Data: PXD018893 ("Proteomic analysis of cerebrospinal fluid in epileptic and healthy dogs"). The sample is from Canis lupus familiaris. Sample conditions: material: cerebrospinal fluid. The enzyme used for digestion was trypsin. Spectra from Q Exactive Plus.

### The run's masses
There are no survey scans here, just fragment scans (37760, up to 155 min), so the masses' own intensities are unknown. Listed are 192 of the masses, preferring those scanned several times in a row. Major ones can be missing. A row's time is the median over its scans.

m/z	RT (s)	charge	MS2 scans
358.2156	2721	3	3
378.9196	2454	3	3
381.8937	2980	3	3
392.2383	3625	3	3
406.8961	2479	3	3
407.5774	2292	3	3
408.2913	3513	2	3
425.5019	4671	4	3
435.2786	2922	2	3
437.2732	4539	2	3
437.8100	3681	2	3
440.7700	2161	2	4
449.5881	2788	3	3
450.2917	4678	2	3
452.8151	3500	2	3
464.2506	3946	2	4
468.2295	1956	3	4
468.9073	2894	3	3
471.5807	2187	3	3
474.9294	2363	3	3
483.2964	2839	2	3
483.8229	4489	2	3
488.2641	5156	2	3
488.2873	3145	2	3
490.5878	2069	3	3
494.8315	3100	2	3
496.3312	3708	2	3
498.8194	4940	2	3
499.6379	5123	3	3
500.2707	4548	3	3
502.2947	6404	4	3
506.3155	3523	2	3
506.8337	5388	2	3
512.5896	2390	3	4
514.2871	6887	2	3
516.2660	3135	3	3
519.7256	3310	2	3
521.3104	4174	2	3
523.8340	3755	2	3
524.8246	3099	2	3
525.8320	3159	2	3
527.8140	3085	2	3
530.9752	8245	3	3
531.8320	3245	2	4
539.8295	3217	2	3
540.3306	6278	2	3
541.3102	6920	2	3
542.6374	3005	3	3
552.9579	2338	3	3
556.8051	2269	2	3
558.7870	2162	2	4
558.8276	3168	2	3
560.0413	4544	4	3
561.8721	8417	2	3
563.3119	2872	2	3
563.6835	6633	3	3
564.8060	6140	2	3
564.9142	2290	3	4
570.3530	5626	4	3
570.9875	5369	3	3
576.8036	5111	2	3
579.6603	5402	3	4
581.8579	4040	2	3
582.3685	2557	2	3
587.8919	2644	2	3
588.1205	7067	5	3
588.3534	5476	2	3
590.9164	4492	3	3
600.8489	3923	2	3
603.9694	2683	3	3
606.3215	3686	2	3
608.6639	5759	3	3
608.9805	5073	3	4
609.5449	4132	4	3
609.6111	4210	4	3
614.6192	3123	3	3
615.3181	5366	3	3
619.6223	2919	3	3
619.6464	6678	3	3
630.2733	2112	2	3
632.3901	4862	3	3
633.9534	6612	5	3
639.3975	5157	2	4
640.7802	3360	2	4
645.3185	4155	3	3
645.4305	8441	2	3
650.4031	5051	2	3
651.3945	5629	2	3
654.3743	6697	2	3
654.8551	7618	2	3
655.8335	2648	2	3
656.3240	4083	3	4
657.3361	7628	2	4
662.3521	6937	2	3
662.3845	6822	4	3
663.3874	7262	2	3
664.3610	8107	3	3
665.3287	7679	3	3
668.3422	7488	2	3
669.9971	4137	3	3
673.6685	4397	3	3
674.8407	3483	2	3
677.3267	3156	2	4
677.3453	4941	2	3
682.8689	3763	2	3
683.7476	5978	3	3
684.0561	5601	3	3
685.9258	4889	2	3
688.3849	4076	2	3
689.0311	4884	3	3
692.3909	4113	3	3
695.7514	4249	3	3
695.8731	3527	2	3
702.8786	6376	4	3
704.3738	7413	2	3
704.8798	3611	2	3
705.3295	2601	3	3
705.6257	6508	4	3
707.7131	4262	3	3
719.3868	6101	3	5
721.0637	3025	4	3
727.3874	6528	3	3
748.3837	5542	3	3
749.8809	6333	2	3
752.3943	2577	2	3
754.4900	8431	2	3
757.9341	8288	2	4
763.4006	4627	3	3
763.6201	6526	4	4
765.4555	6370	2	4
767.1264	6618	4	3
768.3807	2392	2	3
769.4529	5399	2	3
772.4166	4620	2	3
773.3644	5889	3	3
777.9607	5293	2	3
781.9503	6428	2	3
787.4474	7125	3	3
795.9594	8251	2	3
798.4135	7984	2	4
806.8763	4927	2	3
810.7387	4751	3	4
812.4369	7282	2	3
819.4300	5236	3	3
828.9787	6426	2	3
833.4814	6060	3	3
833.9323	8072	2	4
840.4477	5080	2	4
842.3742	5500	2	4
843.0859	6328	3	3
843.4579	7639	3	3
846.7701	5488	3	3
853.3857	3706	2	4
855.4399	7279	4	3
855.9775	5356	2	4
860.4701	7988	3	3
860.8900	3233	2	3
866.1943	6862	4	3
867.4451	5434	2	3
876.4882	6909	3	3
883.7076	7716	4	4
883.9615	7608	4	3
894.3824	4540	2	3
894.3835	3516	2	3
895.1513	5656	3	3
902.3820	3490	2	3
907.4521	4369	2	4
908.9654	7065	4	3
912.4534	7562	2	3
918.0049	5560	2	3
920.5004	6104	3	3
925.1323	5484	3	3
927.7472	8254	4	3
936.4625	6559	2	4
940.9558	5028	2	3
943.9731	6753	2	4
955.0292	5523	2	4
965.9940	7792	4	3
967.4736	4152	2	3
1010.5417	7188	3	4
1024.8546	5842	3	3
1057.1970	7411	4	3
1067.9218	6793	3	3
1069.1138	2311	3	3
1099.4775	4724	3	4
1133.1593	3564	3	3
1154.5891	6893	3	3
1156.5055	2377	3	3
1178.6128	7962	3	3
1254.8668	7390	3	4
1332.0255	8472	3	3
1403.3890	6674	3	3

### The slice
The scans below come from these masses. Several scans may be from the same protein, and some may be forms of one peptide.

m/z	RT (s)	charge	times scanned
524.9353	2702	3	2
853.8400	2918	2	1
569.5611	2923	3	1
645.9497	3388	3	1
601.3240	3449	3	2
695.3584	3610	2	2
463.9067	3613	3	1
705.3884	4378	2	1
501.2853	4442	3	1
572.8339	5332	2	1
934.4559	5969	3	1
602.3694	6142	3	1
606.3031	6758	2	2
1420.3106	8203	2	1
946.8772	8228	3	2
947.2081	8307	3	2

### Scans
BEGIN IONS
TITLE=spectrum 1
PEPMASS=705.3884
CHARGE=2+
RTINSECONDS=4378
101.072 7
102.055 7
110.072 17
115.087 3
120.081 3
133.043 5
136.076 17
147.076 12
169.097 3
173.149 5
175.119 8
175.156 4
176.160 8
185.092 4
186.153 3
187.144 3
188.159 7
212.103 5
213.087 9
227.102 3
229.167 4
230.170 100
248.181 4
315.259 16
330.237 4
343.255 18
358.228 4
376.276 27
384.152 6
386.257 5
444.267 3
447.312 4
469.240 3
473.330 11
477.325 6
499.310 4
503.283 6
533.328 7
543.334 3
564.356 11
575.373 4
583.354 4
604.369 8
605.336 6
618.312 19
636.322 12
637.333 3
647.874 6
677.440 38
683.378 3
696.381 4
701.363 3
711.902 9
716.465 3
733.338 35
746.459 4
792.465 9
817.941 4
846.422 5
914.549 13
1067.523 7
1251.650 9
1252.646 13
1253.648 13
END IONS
Ion assignments:
376.276: y1+ +K(+229.16)
477.325: y2+ +T
564.356: y3+ +S
677.440: y4+ +L
792.465: y5+ +N(+0.98)
1067.523: y7+ +C(+57.02)D
343.255: b1+ +(+229.16)-I
503.283: b2+ +C(+57.02)
618.312: b3+ +D
733.338: b4+ +N(+0.98)
846.422: b5+ +L
315.259: a1+
696.381: prec-H2O++
133.043: C(cam) immonium
230.170: cleaved tag
Sequence: (+229.16)-IC(+57.02)DN(+0.98)LSTK(+229.16)
Estimated probability: 80%
Close rivals: (+229.16)-LC(+57.02)DN(+0.98)LSTK(+229.16) (15%)

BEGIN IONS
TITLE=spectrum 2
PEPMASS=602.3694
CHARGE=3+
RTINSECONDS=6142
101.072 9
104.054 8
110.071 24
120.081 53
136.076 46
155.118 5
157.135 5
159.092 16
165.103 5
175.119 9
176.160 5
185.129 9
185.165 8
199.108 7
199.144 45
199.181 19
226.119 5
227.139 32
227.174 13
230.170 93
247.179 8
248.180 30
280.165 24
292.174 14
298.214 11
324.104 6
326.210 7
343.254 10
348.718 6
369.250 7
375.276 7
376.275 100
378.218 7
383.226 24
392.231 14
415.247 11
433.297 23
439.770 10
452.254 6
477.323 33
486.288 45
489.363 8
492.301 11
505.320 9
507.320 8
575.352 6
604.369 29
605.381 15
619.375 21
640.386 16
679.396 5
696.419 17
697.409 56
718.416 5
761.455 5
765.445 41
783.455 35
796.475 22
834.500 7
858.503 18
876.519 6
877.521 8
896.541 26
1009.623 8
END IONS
Ion assignments:
376.275: y1+ +K(+229.16)
477.323: y2+ +T
640.386: y3+ +Y
697.409: y4+ +G
796.475: y5+ +V
415.247: b2+ +(+229.16)-GQ
486.288: b3+ +A
696.419: b5+ +PL
783.455: b6+ +S
896.541: b7+ +L
1009.623: b8+ +L
679.396: b5-NH3+
765.445: b6-H2O+
101.072: Q immonium
136.076: Y immonium
230.170: cleaved tag
Sequence: (+229.16)-GQAPLSLLVGYTK(+229.16)
Estimated probability: 99%

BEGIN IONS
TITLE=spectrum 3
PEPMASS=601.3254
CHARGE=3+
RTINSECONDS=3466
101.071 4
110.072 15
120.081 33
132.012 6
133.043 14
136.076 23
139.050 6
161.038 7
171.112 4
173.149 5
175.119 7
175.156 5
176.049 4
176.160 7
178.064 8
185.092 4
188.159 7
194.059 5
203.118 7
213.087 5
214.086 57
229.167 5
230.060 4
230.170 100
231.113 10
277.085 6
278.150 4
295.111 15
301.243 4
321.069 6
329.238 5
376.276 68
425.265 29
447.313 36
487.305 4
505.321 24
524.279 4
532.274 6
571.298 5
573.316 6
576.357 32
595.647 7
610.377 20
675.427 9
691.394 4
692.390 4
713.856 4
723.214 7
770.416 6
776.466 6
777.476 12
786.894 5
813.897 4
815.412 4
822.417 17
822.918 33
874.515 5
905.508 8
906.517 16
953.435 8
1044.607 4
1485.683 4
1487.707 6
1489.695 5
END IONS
Ion assignments:
376.276: y1+ +K(+229.16)
505.321: y2+ +E
953.435: y5+ +C(+57.02)C(+57.02)Q
425.265: b3++ +(+229.16)-FK(+229.16)D
713.856: b7++
487.305: y2-H2O+
595.647: prec-NH3+++
101.071: Q immonium
120.081: F immonium
133.043: C(cam) immonium
230.170: cleaved tag
Sequence: (+229.16)-FK(+229.16)DC(+57.02)C(+57.02)QEK(+229.16)
Estimated probability: 90%

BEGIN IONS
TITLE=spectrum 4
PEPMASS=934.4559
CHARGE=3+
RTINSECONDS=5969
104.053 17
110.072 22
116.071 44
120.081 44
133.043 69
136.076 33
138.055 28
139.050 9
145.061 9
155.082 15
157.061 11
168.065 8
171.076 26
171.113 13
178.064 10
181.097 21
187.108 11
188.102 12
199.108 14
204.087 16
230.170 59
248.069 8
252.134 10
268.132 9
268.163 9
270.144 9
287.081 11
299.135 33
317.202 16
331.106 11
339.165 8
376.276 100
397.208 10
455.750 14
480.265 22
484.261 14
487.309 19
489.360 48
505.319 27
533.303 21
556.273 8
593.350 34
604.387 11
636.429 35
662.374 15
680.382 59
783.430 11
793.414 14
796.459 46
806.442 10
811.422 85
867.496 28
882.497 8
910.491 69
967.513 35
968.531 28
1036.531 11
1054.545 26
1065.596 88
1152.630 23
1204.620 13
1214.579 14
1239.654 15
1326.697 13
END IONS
Ion assignments:
376.276: y1+ +K(+229.16)
489.360: y2+ +L
636.429: y3+ +F
796.459: y4+ +C(+57.02)
867.496: y5+ +A
1065.596: y7+ +PT
533.303: y7++
1152.630: y8+ +S
1239.654: y9+ +S
1326.697: y10+ +S
317.202: b1+ +(+229.16)-S
480.265: b2+ +Y
593.350: b3+ +L
680.382: b4+ +S
811.422: b5+ +M
910.491: b6+ +V
967.513: b7+ +G
1054.545: b8+ +S
1214.579: b9+ +C(+57.02)
662.374: b4-H2O+
793.414: b5-H2O+
1036.531: b8-H2O+
783.430: a5+
882.497: a6+
145.061: int GS
171.113: int PT-CO
181.097: int PT-H2O
199.108: int PT
248.069: int SC(+57.02)
252.134: int PTA-H2O
270.144: int PTA
104.053: M immonium
120.081: F immonium
133.043: C(cam) immonium
136.076: Y immonium
230.170: cleaved tag
Sequence: (+229.16)-SYLSMVGSC(+57.02)C(+57.02)TSSSPTAC(+57.02)FLK(+229.16)
Estimated probability: 90%

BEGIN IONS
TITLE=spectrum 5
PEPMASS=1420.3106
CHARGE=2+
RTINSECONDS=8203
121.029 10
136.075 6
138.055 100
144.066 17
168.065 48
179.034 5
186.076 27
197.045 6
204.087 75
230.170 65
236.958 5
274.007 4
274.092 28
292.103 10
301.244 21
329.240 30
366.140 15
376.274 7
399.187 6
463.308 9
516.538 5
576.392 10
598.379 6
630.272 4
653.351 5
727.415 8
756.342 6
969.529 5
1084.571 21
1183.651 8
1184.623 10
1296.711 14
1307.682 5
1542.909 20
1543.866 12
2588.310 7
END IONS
Ion assignments:
376.274: y1+ +K(+229.16)
463.308: y2+ +S
576.392: y3+ +L
1542.909: y12+
329.240: b1+ +(+229.16)-V
598.379: b4+ +PTA
727.415: b5+ +E
969.529: b7+ +LE
1084.571: b8+ +D
1183.651: b9+ +V
1296.711: b10+ +L
301.244: a1+
399.187: int PTAE
653.351: int PLAEEI
230.170: cleaved tag
Sequence: (+229.16)-VPTAELEDVLPLAEEINTVLSK(+229.16) at M+1
Estimated probability: 90%

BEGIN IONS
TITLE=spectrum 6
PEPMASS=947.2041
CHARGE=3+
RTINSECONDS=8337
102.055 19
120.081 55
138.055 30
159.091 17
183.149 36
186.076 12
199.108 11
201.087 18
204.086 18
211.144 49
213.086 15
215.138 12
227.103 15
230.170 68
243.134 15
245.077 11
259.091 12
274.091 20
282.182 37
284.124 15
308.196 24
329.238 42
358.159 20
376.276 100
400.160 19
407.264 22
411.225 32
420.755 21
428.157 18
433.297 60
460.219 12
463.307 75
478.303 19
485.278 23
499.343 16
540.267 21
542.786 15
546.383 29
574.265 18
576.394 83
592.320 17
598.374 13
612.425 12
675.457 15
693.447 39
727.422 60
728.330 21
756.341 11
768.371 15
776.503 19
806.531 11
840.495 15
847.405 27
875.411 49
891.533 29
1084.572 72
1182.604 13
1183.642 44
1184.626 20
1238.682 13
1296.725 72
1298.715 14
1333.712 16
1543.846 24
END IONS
Ion assignments:
376.276: y1+ +K(+229.16)
463.307: y2+ +S
576.394: y3+ +L
675.457: y4+ +V
776.503: y5+ +T
891.533: y6+ +N(+0.98)
329.238: b1+ +(+229.16)-V
598.374: b4+ +PTA
727.422: b5+ +E
840.495: b6+ +L
1084.572: b8+ +ED
1183.642: b9+ +V
1296.725: b10+ +L
499.343: a3+
282.182: int PLA
358.159: int LED
411.225: int PLAE
540.267: int PLAEE
102.055: E immonium
230.170: cleaved tag
Sequence: (+229.16)-VPTAELEDVLPLAEEIN(+0.98)TVLSK(+229.16)
Estimated probability: 98%

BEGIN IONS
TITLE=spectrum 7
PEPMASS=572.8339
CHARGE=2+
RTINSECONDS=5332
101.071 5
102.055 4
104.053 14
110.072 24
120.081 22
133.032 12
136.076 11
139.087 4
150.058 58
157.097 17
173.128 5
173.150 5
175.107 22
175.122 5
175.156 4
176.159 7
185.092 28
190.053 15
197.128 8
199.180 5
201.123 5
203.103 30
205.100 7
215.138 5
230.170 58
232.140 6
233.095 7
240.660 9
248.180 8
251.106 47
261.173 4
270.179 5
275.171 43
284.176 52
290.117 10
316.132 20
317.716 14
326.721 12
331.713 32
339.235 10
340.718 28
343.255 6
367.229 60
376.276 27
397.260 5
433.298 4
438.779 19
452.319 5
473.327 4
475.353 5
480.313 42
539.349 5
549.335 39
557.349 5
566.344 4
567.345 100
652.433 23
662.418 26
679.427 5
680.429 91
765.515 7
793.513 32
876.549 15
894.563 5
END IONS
Ion assignments:
150.058: y1+ +M
251.106: y2+ +T
367.229: b1+ +(+229.16)-H
480.313: b2+ +L
567.345: b3+ +S
680.429: b4+ +L
340.718: b4++
793.513: b5+ +L
397.260: b5++
894.563: b6+ +T
233.095: y2-H2O+
549.335: b3-H2O+
662.418: b4-H2O+
331.713: b4-H2O++
876.549: b6-H2O+
438.779: b6-H2O++
339.235: a1+
452.319: a2+
539.349: a3+
652.433: a4+
765.515: a5+
173.128: int LS-CO
175.107: int TT-CO
185.092: int TT-H2O
197.128: int LT-H2O
201.123: int LS
203.103: int TT
215.138: int LT
104.053: M immonium
110.072: H immonium
230.170: cleaved tag
Sequence: (+229.16)-HLSLLTTM
Estimated probability: 99%

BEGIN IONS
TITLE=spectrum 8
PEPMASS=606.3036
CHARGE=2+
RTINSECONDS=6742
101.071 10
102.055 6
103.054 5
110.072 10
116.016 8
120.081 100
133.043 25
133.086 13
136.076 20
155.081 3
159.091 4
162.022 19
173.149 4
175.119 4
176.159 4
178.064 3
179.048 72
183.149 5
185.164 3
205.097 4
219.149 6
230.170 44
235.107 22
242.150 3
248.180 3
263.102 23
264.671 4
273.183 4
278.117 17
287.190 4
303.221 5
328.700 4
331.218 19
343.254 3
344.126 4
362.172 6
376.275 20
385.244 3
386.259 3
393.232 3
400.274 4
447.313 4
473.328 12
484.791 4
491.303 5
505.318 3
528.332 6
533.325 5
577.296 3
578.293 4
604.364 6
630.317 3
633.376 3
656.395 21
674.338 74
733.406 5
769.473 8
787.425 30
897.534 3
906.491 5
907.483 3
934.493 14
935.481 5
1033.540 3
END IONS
Ion assignments:
179.048: y1+ +C(+57.02)
278.117: y2+ +V
331.218: b1+ +(+229.16)-T
674.338: b4+ +PMD
787.425: b5+ +I
934.493: b6+ +F
303.221: a1+
400.274: a2+
906.491: a6+
344.126: int PMD
120.081: F immonium
133.043: C(cam) immonium
230.170: cleaved tag
Sequence: (+229.16)-TPMDIFVC(+57.02)
Estimated probability: 95%

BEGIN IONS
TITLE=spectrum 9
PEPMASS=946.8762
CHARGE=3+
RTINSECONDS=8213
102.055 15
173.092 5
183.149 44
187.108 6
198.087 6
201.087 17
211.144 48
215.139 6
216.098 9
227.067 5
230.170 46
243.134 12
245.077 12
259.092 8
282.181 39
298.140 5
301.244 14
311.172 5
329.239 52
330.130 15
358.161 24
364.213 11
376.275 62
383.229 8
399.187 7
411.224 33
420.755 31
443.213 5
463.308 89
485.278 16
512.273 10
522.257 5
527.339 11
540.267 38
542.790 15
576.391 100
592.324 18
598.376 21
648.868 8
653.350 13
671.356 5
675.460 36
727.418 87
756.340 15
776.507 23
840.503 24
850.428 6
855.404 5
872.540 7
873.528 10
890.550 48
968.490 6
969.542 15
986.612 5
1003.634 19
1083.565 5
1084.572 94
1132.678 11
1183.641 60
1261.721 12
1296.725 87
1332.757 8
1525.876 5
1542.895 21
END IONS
Relative to scan 6, this peptide measures about 0.98 Da lighter. Recurring here: that scan's b8+, b9+, b10+, y1+, y2+, y3+, y4+ and y5+. Moved by the same mass: scan 6's y6+ to 890.550.
Ion assignments:
376.275: y1+ +K(+229.16)
463.308: y2+ +S
576.391: y3+ +L
675.460: y4+ +V
776.507: y5+ +T
890.550: y6+ +N
1003.634: y7+ +I
1132.678: y8+ +E
1261.721: y9+ +E
1332.757: y10+ +A
1542.895: y12+ +PL
329.239: b1+ +(+229.16)-V
527.339: b3+ +PT
598.376: b4+ +A
727.418: b5+ +E
840.503: b6+ +L
969.542: b7+ +E
1084.572: b8+ +D
1183.641: b9+ +V
1296.725: b10+ +L
872.540: y6-H2O+
873.528: y6-NH3+
986.612: y7-NH3+
1525.876: y12-NH3+
301.244: a1+
173.092: int TA
183.149: int LP-CO
198.087: int NT-H2O
201.087: int AE
211.144: int LP
215.139: int EL-CO
216.098: int NT
227.067: int ED-H2O
243.134: int EL
245.077: int ED
259.092: int EE
282.181: int PLA
330.130: int AEE
358.161: int LED
399.187: int PTAE
411.224: int PLAE
443.213: int AELE
512.273: int PTAEL
540.267: int PLAEE
653.350: int PLAEEI
102.055: E immonium
230.170: cleaved tag
Sequence: (+229.16)-VPTAELEDVLPLAEEINTVLSK(+229.16)
Estimated probability: 99%

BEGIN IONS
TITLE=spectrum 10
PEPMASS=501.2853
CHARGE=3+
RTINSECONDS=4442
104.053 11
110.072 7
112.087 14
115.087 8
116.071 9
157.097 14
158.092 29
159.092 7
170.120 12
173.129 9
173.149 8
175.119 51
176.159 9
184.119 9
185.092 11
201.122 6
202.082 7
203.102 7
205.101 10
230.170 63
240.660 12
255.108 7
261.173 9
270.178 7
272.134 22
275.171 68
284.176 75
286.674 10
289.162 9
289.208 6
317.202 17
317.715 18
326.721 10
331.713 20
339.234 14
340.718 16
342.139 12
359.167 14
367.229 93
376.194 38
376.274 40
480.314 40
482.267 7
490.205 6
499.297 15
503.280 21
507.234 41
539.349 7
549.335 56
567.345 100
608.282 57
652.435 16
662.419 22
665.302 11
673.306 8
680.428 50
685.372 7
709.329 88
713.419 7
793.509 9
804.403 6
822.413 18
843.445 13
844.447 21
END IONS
Relative to scan 7, this peptide measures about 357.18 Da heavier. Shared peaks include that scan's b1+, b2+, b3+, b4+, b4++ and b5+. Shifted by that mass: scan 7's y1+ to 507.234 (y4+ here), y2+ to 608.282 (y5+ here).
Ion assignments:
175.119: y1+ +R
289.162: y2+ +N
376.194: y3+ +S
507.234: y4+ +M
608.282: y5+ +T
709.329: y6+ +T
822.413: y7+ +L
367.229: b1+ +(+229.16)-H
184.119: b1++
480.314: b2+ +L
240.660: b2++
567.345: b3+ +S
284.176: b3++
680.428: b4+ +L
340.718: b4++
793.509: b5+ +L
158.092: y1-NH3+
272.134: y2-NH3+
359.167: y3-NH3+
490.205: y4-NH3+
804.403: y7-H2O+
549.335: b3-H2O+
275.171: b3-H2O++
662.419: b4-H2O+
331.713: b4-H2O++
339.234: a1+
539.349: a3+
652.435: a4+
173.129: int LS-CO
185.092: int TT-H2O
201.122: int LS
202.082: int SN
203.102: int TT
104.053: M immonium
110.072: H immonium
112.087: R-NH3 immonium
230.170: cleaved tag
Sequence: (+229.16)-HLSLLTTMSNR
Estimated probability: 99%

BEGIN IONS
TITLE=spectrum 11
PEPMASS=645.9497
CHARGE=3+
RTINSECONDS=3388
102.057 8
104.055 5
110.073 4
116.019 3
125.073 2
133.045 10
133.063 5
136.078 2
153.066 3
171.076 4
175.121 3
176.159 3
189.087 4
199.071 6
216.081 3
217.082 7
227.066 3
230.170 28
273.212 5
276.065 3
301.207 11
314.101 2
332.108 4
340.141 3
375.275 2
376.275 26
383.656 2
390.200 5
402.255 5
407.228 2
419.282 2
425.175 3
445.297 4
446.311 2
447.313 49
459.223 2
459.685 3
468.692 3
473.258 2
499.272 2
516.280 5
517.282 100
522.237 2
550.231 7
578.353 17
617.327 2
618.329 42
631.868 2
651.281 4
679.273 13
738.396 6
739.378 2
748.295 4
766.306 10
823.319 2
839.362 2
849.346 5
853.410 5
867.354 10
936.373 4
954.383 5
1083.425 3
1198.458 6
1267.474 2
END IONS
Ion assignments:
376.275: y1+ +K(+229.16)
447.313: y2+ +A
578.353: y3+ +M
853.410: y5+ +DC(+57.02)
390.200: b1+ +(+229.16)-C(+57.02)
550.231: b2+ +C(+57.02)
679.273: b3+ +E
766.306: b4+ +S
867.354: b5+ +T
954.383: b6+ +S
1083.425: b7+ +E
1198.458: b8+ +D
748.295: b4-H2O+
849.346: b5-H2O+
936.373: b6-H2O+
522.237: a2+
651.281: a3+
839.362: a5+
332.108: int SED
104.055: M immonium
230.170: cleaved tag
Sequence: (+229.16)-C(+57.02)C(+57.02)ESTSEDC(+57.02)MAK(+229.16)
Estimated probability: 99%

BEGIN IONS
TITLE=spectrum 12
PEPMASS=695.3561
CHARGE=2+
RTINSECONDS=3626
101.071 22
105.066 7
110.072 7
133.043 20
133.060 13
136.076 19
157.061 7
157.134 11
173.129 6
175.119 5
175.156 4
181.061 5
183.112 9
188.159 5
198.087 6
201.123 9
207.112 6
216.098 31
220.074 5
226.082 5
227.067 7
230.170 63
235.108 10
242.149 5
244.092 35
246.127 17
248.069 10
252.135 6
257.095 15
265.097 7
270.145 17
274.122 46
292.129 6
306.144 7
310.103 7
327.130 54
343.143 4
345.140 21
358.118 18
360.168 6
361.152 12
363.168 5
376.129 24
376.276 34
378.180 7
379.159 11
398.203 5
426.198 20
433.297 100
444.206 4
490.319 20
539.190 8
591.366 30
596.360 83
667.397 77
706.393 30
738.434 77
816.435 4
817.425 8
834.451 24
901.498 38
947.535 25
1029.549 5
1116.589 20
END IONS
Ion assignments:
376.276: y1+ +K(+229.16)
433.297: y2+ +G
596.360: y3+ +Y
667.397: y4+ +A
738.434: y5+ +A
901.498: y6+ +Y
1029.549: y7+ +Q
1116.589: y8+ +S
274.122: b2+ +IC(+57.02)
361.152: b3+ +S
343.143: b3-H2O+
246.127: a2+
198.087: int SQ-H2O
207.112: int YA-CO
216.098: int SQ
220.074: int C(+57.02)S-CO
235.108: int YA
248.069: int C(+57.02)S
292.129: int QY
306.144: int YAA
358.118: int C(+57.02)SQ-H2O
363.168: int QYA
376.129: int C(+57.02)SQ
379.159: int SQY
539.190: int C(+57.02)SQY
101.071: Q immonium
133.043: C(cam) immonium
136.076: Y immonium
230.170: cleaved tag
Sequence: IC(+57.02)SQYAAYGK(+229.16)
Estimated probability: 99%

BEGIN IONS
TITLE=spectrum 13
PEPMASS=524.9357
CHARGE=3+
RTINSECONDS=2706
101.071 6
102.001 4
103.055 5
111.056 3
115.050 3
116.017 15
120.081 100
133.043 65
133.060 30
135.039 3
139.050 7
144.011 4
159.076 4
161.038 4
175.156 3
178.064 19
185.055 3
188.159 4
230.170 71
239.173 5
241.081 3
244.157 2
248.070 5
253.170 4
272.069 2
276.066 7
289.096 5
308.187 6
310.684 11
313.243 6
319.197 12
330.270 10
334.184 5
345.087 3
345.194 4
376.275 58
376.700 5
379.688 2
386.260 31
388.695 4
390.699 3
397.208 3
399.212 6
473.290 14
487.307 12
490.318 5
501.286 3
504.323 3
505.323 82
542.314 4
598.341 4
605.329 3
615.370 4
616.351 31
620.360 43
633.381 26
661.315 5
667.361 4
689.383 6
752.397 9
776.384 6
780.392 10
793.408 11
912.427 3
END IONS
Relative to scan 3, this peptide measures about 229.17 Da lighter. Shared peaks include scan 3's y1+ and y2+. Moved by the same mass, divided by the ion's charge: scan 3's b3++ to 310.684.
Ion assignments:
376.275: y1+ +K(+229.16)
505.323: y2+ +E
633.381: y3+ +Q
793.408: y4+ +C(+57.02)
397.208: y4++
253.170: b2++ +FK(+229.16)
620.360: b3+ +D
310.684: b3++
780.392: b4+ +C(+57.02)
390.699: b4++
487.307: y2-H2O+
244.157: y2-H2O++
615.370: y3-H2O+
616.351: y3-NH3+
308.187: y3-H2O++
776.384: y4-NH3+
388.695: y4-NH3++
752.397: a4+
248.070: int DC(+57.02)-CO
276.066: int DC(+57.02)
289.096: int C(+57.02)Q
473.290: int K(+229.16)D
101.071: Q immonium
120.081: F immonium
133.043: C(cam) immonium
230.170: cleaved tag
Sequence: FK(+229.16)DC(+57.02)C(+57.02)QEK(+229.16)
Estimated probability: 99%

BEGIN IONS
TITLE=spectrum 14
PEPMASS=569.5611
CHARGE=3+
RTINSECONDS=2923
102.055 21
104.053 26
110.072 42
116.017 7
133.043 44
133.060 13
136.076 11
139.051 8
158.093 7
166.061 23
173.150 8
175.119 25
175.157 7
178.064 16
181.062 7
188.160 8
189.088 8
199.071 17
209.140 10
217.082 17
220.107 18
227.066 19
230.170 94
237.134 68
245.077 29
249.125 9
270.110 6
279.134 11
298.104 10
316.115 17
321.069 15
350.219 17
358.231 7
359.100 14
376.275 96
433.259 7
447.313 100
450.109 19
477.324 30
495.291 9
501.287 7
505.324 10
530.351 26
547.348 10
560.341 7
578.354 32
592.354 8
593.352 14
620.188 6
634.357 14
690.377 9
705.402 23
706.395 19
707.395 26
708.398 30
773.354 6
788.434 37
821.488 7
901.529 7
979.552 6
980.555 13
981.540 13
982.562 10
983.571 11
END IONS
Compared with scan 11, the neutral mass is about 229.17 Da lighter. Shared peaks include scan 11's y1+, y2+ and y3+. Moved by the same mass: that scan's b2+ to 321.069, b3+ to 450.109.
Ion assignments:
376.275: y1+ +K(+229.16)
447.313: y2+ +A
578.354: y3+ +M
321.069: b2+ +C(+57.02)C(+57.02)
450.109: b3+ +E
560.341: y3-H2O+
133.043: a1+
102.055: E immonium
104.053: M immonium
230.170: cleaved tag
Sequence: C(+57.02)C(+57.02)ESTSEDC(+57.02)MAK(+229.16)
Estimated probability: 75%
Close rivals: other (25%)

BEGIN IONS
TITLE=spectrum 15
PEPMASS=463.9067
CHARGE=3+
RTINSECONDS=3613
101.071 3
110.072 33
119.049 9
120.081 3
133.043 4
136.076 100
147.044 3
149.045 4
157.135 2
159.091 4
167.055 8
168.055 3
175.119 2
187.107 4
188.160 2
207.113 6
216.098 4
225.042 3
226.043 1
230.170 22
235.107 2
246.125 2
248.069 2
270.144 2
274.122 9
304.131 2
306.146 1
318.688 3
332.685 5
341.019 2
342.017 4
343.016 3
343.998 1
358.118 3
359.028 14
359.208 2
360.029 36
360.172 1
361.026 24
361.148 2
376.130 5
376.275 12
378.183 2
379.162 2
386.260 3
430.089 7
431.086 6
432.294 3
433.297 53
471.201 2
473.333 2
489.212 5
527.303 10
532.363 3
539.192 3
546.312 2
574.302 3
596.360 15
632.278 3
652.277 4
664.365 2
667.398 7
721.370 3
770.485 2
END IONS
Same neutral mass as scan 12, in a different charge state and at about the same time. The peaks in common include that scan's b2+, y1+, y2+, y3+ and y4+.
Ion assignments:
376.275: y1+ +K(+229.16)
433.297: y2+ +G
596.360: y3+ +Y
667.398: y4+ +A
274.122: b2+ +IC(+57.02)
489.212: b4+ +SQ
652.277: b5+ +Y
471.201: b4-H2O+
246.125: a2+
207.113: int YA-CO
216.098: int SQ
235.107: int YA
248.069: int C(+57.02)S
306.146: int YAA
358.118: int C(+57.02)SQ-H2O
361.148: int SQY-H2O
376.130: int C(+57.02)SQ
379.162: int SQY
539.192: int C(+57.02)SQY
101.071: Q immonium
133.043: C(cam) immonium
136.076: Y immonium
230.170: cleaved tag
Sequence: IC(+57.02)SQYAAYGK(+229.16)
Estimated probability: 99%

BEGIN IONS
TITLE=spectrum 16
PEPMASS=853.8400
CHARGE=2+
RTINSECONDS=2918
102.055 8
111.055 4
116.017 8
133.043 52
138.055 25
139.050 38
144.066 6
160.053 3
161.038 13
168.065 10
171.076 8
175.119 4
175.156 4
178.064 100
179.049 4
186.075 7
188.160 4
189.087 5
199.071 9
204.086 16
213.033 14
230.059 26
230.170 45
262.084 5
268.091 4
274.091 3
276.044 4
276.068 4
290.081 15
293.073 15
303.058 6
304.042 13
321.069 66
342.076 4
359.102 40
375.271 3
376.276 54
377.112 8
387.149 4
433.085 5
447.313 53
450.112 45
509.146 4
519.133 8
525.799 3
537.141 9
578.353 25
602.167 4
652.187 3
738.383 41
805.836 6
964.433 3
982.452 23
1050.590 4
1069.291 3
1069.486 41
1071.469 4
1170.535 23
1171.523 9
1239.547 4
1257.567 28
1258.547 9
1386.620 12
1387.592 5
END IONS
Relative to scan 11, this peptide measures about 229.16 Da lighter. Shared peaks include that scan's y1+, y2+ and y3+. Moved by the same mass: scan 11's b2+ to 321.069, b3+ to 450.112, b4+ to 537.141.
Ion assignments:
376.276: y1+ +K(+229.16)
447.313: y2+ +A
578.353: y3+ +M
738.383: y4+ +C(+57.02)
982.452: y6+ +ED
1069.486: y7+ +S
1170.535: y8+ +T
1257.567: y9+ +S
1386.620: y10+ +E
321.069: b2+ +C(+57.02)C(+57.02)
450.112: b3+ +E
537.141: b4+ +S
1239.547: y9-H2O+
303.058: b2-H2O+
519.133: b4-H2O+
133.043: a1+
293.073: a2+
509.146: a4+
171.076: int ST-H2O
189.087: int ST
262.084: int C(+57.02)E-CO
290.081: int C(+57.02)E
359.102: int C(+57.02)ES-H2O
377.112: int C(+57.02)ES
102.055: E immonium
230.170: cleaved tag
Sequence: C(+57.02)C(+57.02)ESTSEDC(+57.02)MAK(+229.16)
Estimated probability: 99%

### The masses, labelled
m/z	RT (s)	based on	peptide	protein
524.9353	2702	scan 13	FK(+229.16)DC(+57.02)C(+57.02)QEK(+229.16)	Vitamin D-binding protein (A0A8P0TJY2)
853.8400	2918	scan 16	C(+57.02)C(+57.02)ESTSEDC(+57.02)MAK(+229.16)	Vitamin D-binding protein (A0A8P0TJY2)
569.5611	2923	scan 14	C(+57.02)C(+57.02)ESTSEDC(+57.02)MAK(+229.16) (uncertain)	Vitamin D-binding protein (A0A8P0TJY2), if the peptide is right
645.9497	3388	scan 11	(+229.16)-C(+57.02)C(+57.02)ESTSEDC(+57.02)MAK(+229.16)	Vitamin D-binding protein (A0A8P0TJY2)
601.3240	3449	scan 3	(+229.16)-FK(+229.16)DC(+57.02)C(+57.02)QEK(+229.16)	Vitamin D-binding protein (A0A8P0TJY2)
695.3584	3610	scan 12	IC(+57.02)SQYAAYGK(+229.16)	Vitamin D-binding protein (A0A8P0TJY2)
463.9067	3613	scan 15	IC(+57.02)SQYAAYGK(+229.16)	Vitamin D-binding protein (A0A8P0TJY2)
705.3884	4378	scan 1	(+229.16)-IC(+57.02)DN(+0.98)LSTK(+229.16) (I or L uncertain)	Vitamin D-binding protein (A0A8P0TJY2)
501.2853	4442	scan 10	(+229.16)-HLSLLTTMSNR	Vitamin D-binding protein (A0A8P0TJY2)
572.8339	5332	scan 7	(+229.16)-HLSLLTTM	Vitamin D-binding protein (A0A8P0TJY2)
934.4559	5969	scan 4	(+229.16)-SYLSMVGSC(+57.02)C(+57.02)TSSSPTAC(+57.02)FLK(+229.16)	Vitamin D-binding protein (A0A8P0TJY2)
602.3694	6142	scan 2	(+229.16)-GQAPLSLLVGYTK(+229.16)	Vitamin D-binding protein (A0A8P0TJY2)
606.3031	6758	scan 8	(+229.16)-TPMDIFVC(+57.02)	Vitamin D-binding protein (A0A8P0TJY2)
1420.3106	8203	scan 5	(+229.16)-VPTAELEDVLPLAEEINTVLSK(+229.16) at M+1	Vitamin D-binding protein (A0A8P0TJY2)
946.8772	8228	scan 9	(+229.16)-VPTAELEDVLPLAEEINTVLSK(+229.16)	Vitamin D-binding protein (A0A8P0TJY2)
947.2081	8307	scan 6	(+229.16)-VPTAELEDVLPLAEEIN(+0.98)TVLSK(+229.16)	Vitamin D-binding protein (A0A8P0TJY2)

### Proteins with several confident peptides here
- Scans 1, 2, 3, 4, 5, 6, 7, 8, 9, 10, 11, 12, 13, 15 and 16: 10 peptides of Vitamin D-binding protein (GC, A0A8P0TJY2). These scans cover residues 185-218, 225-245, 260-293, 302-309 and 313-328 of its 491 residues. Scan 14 may belong here too.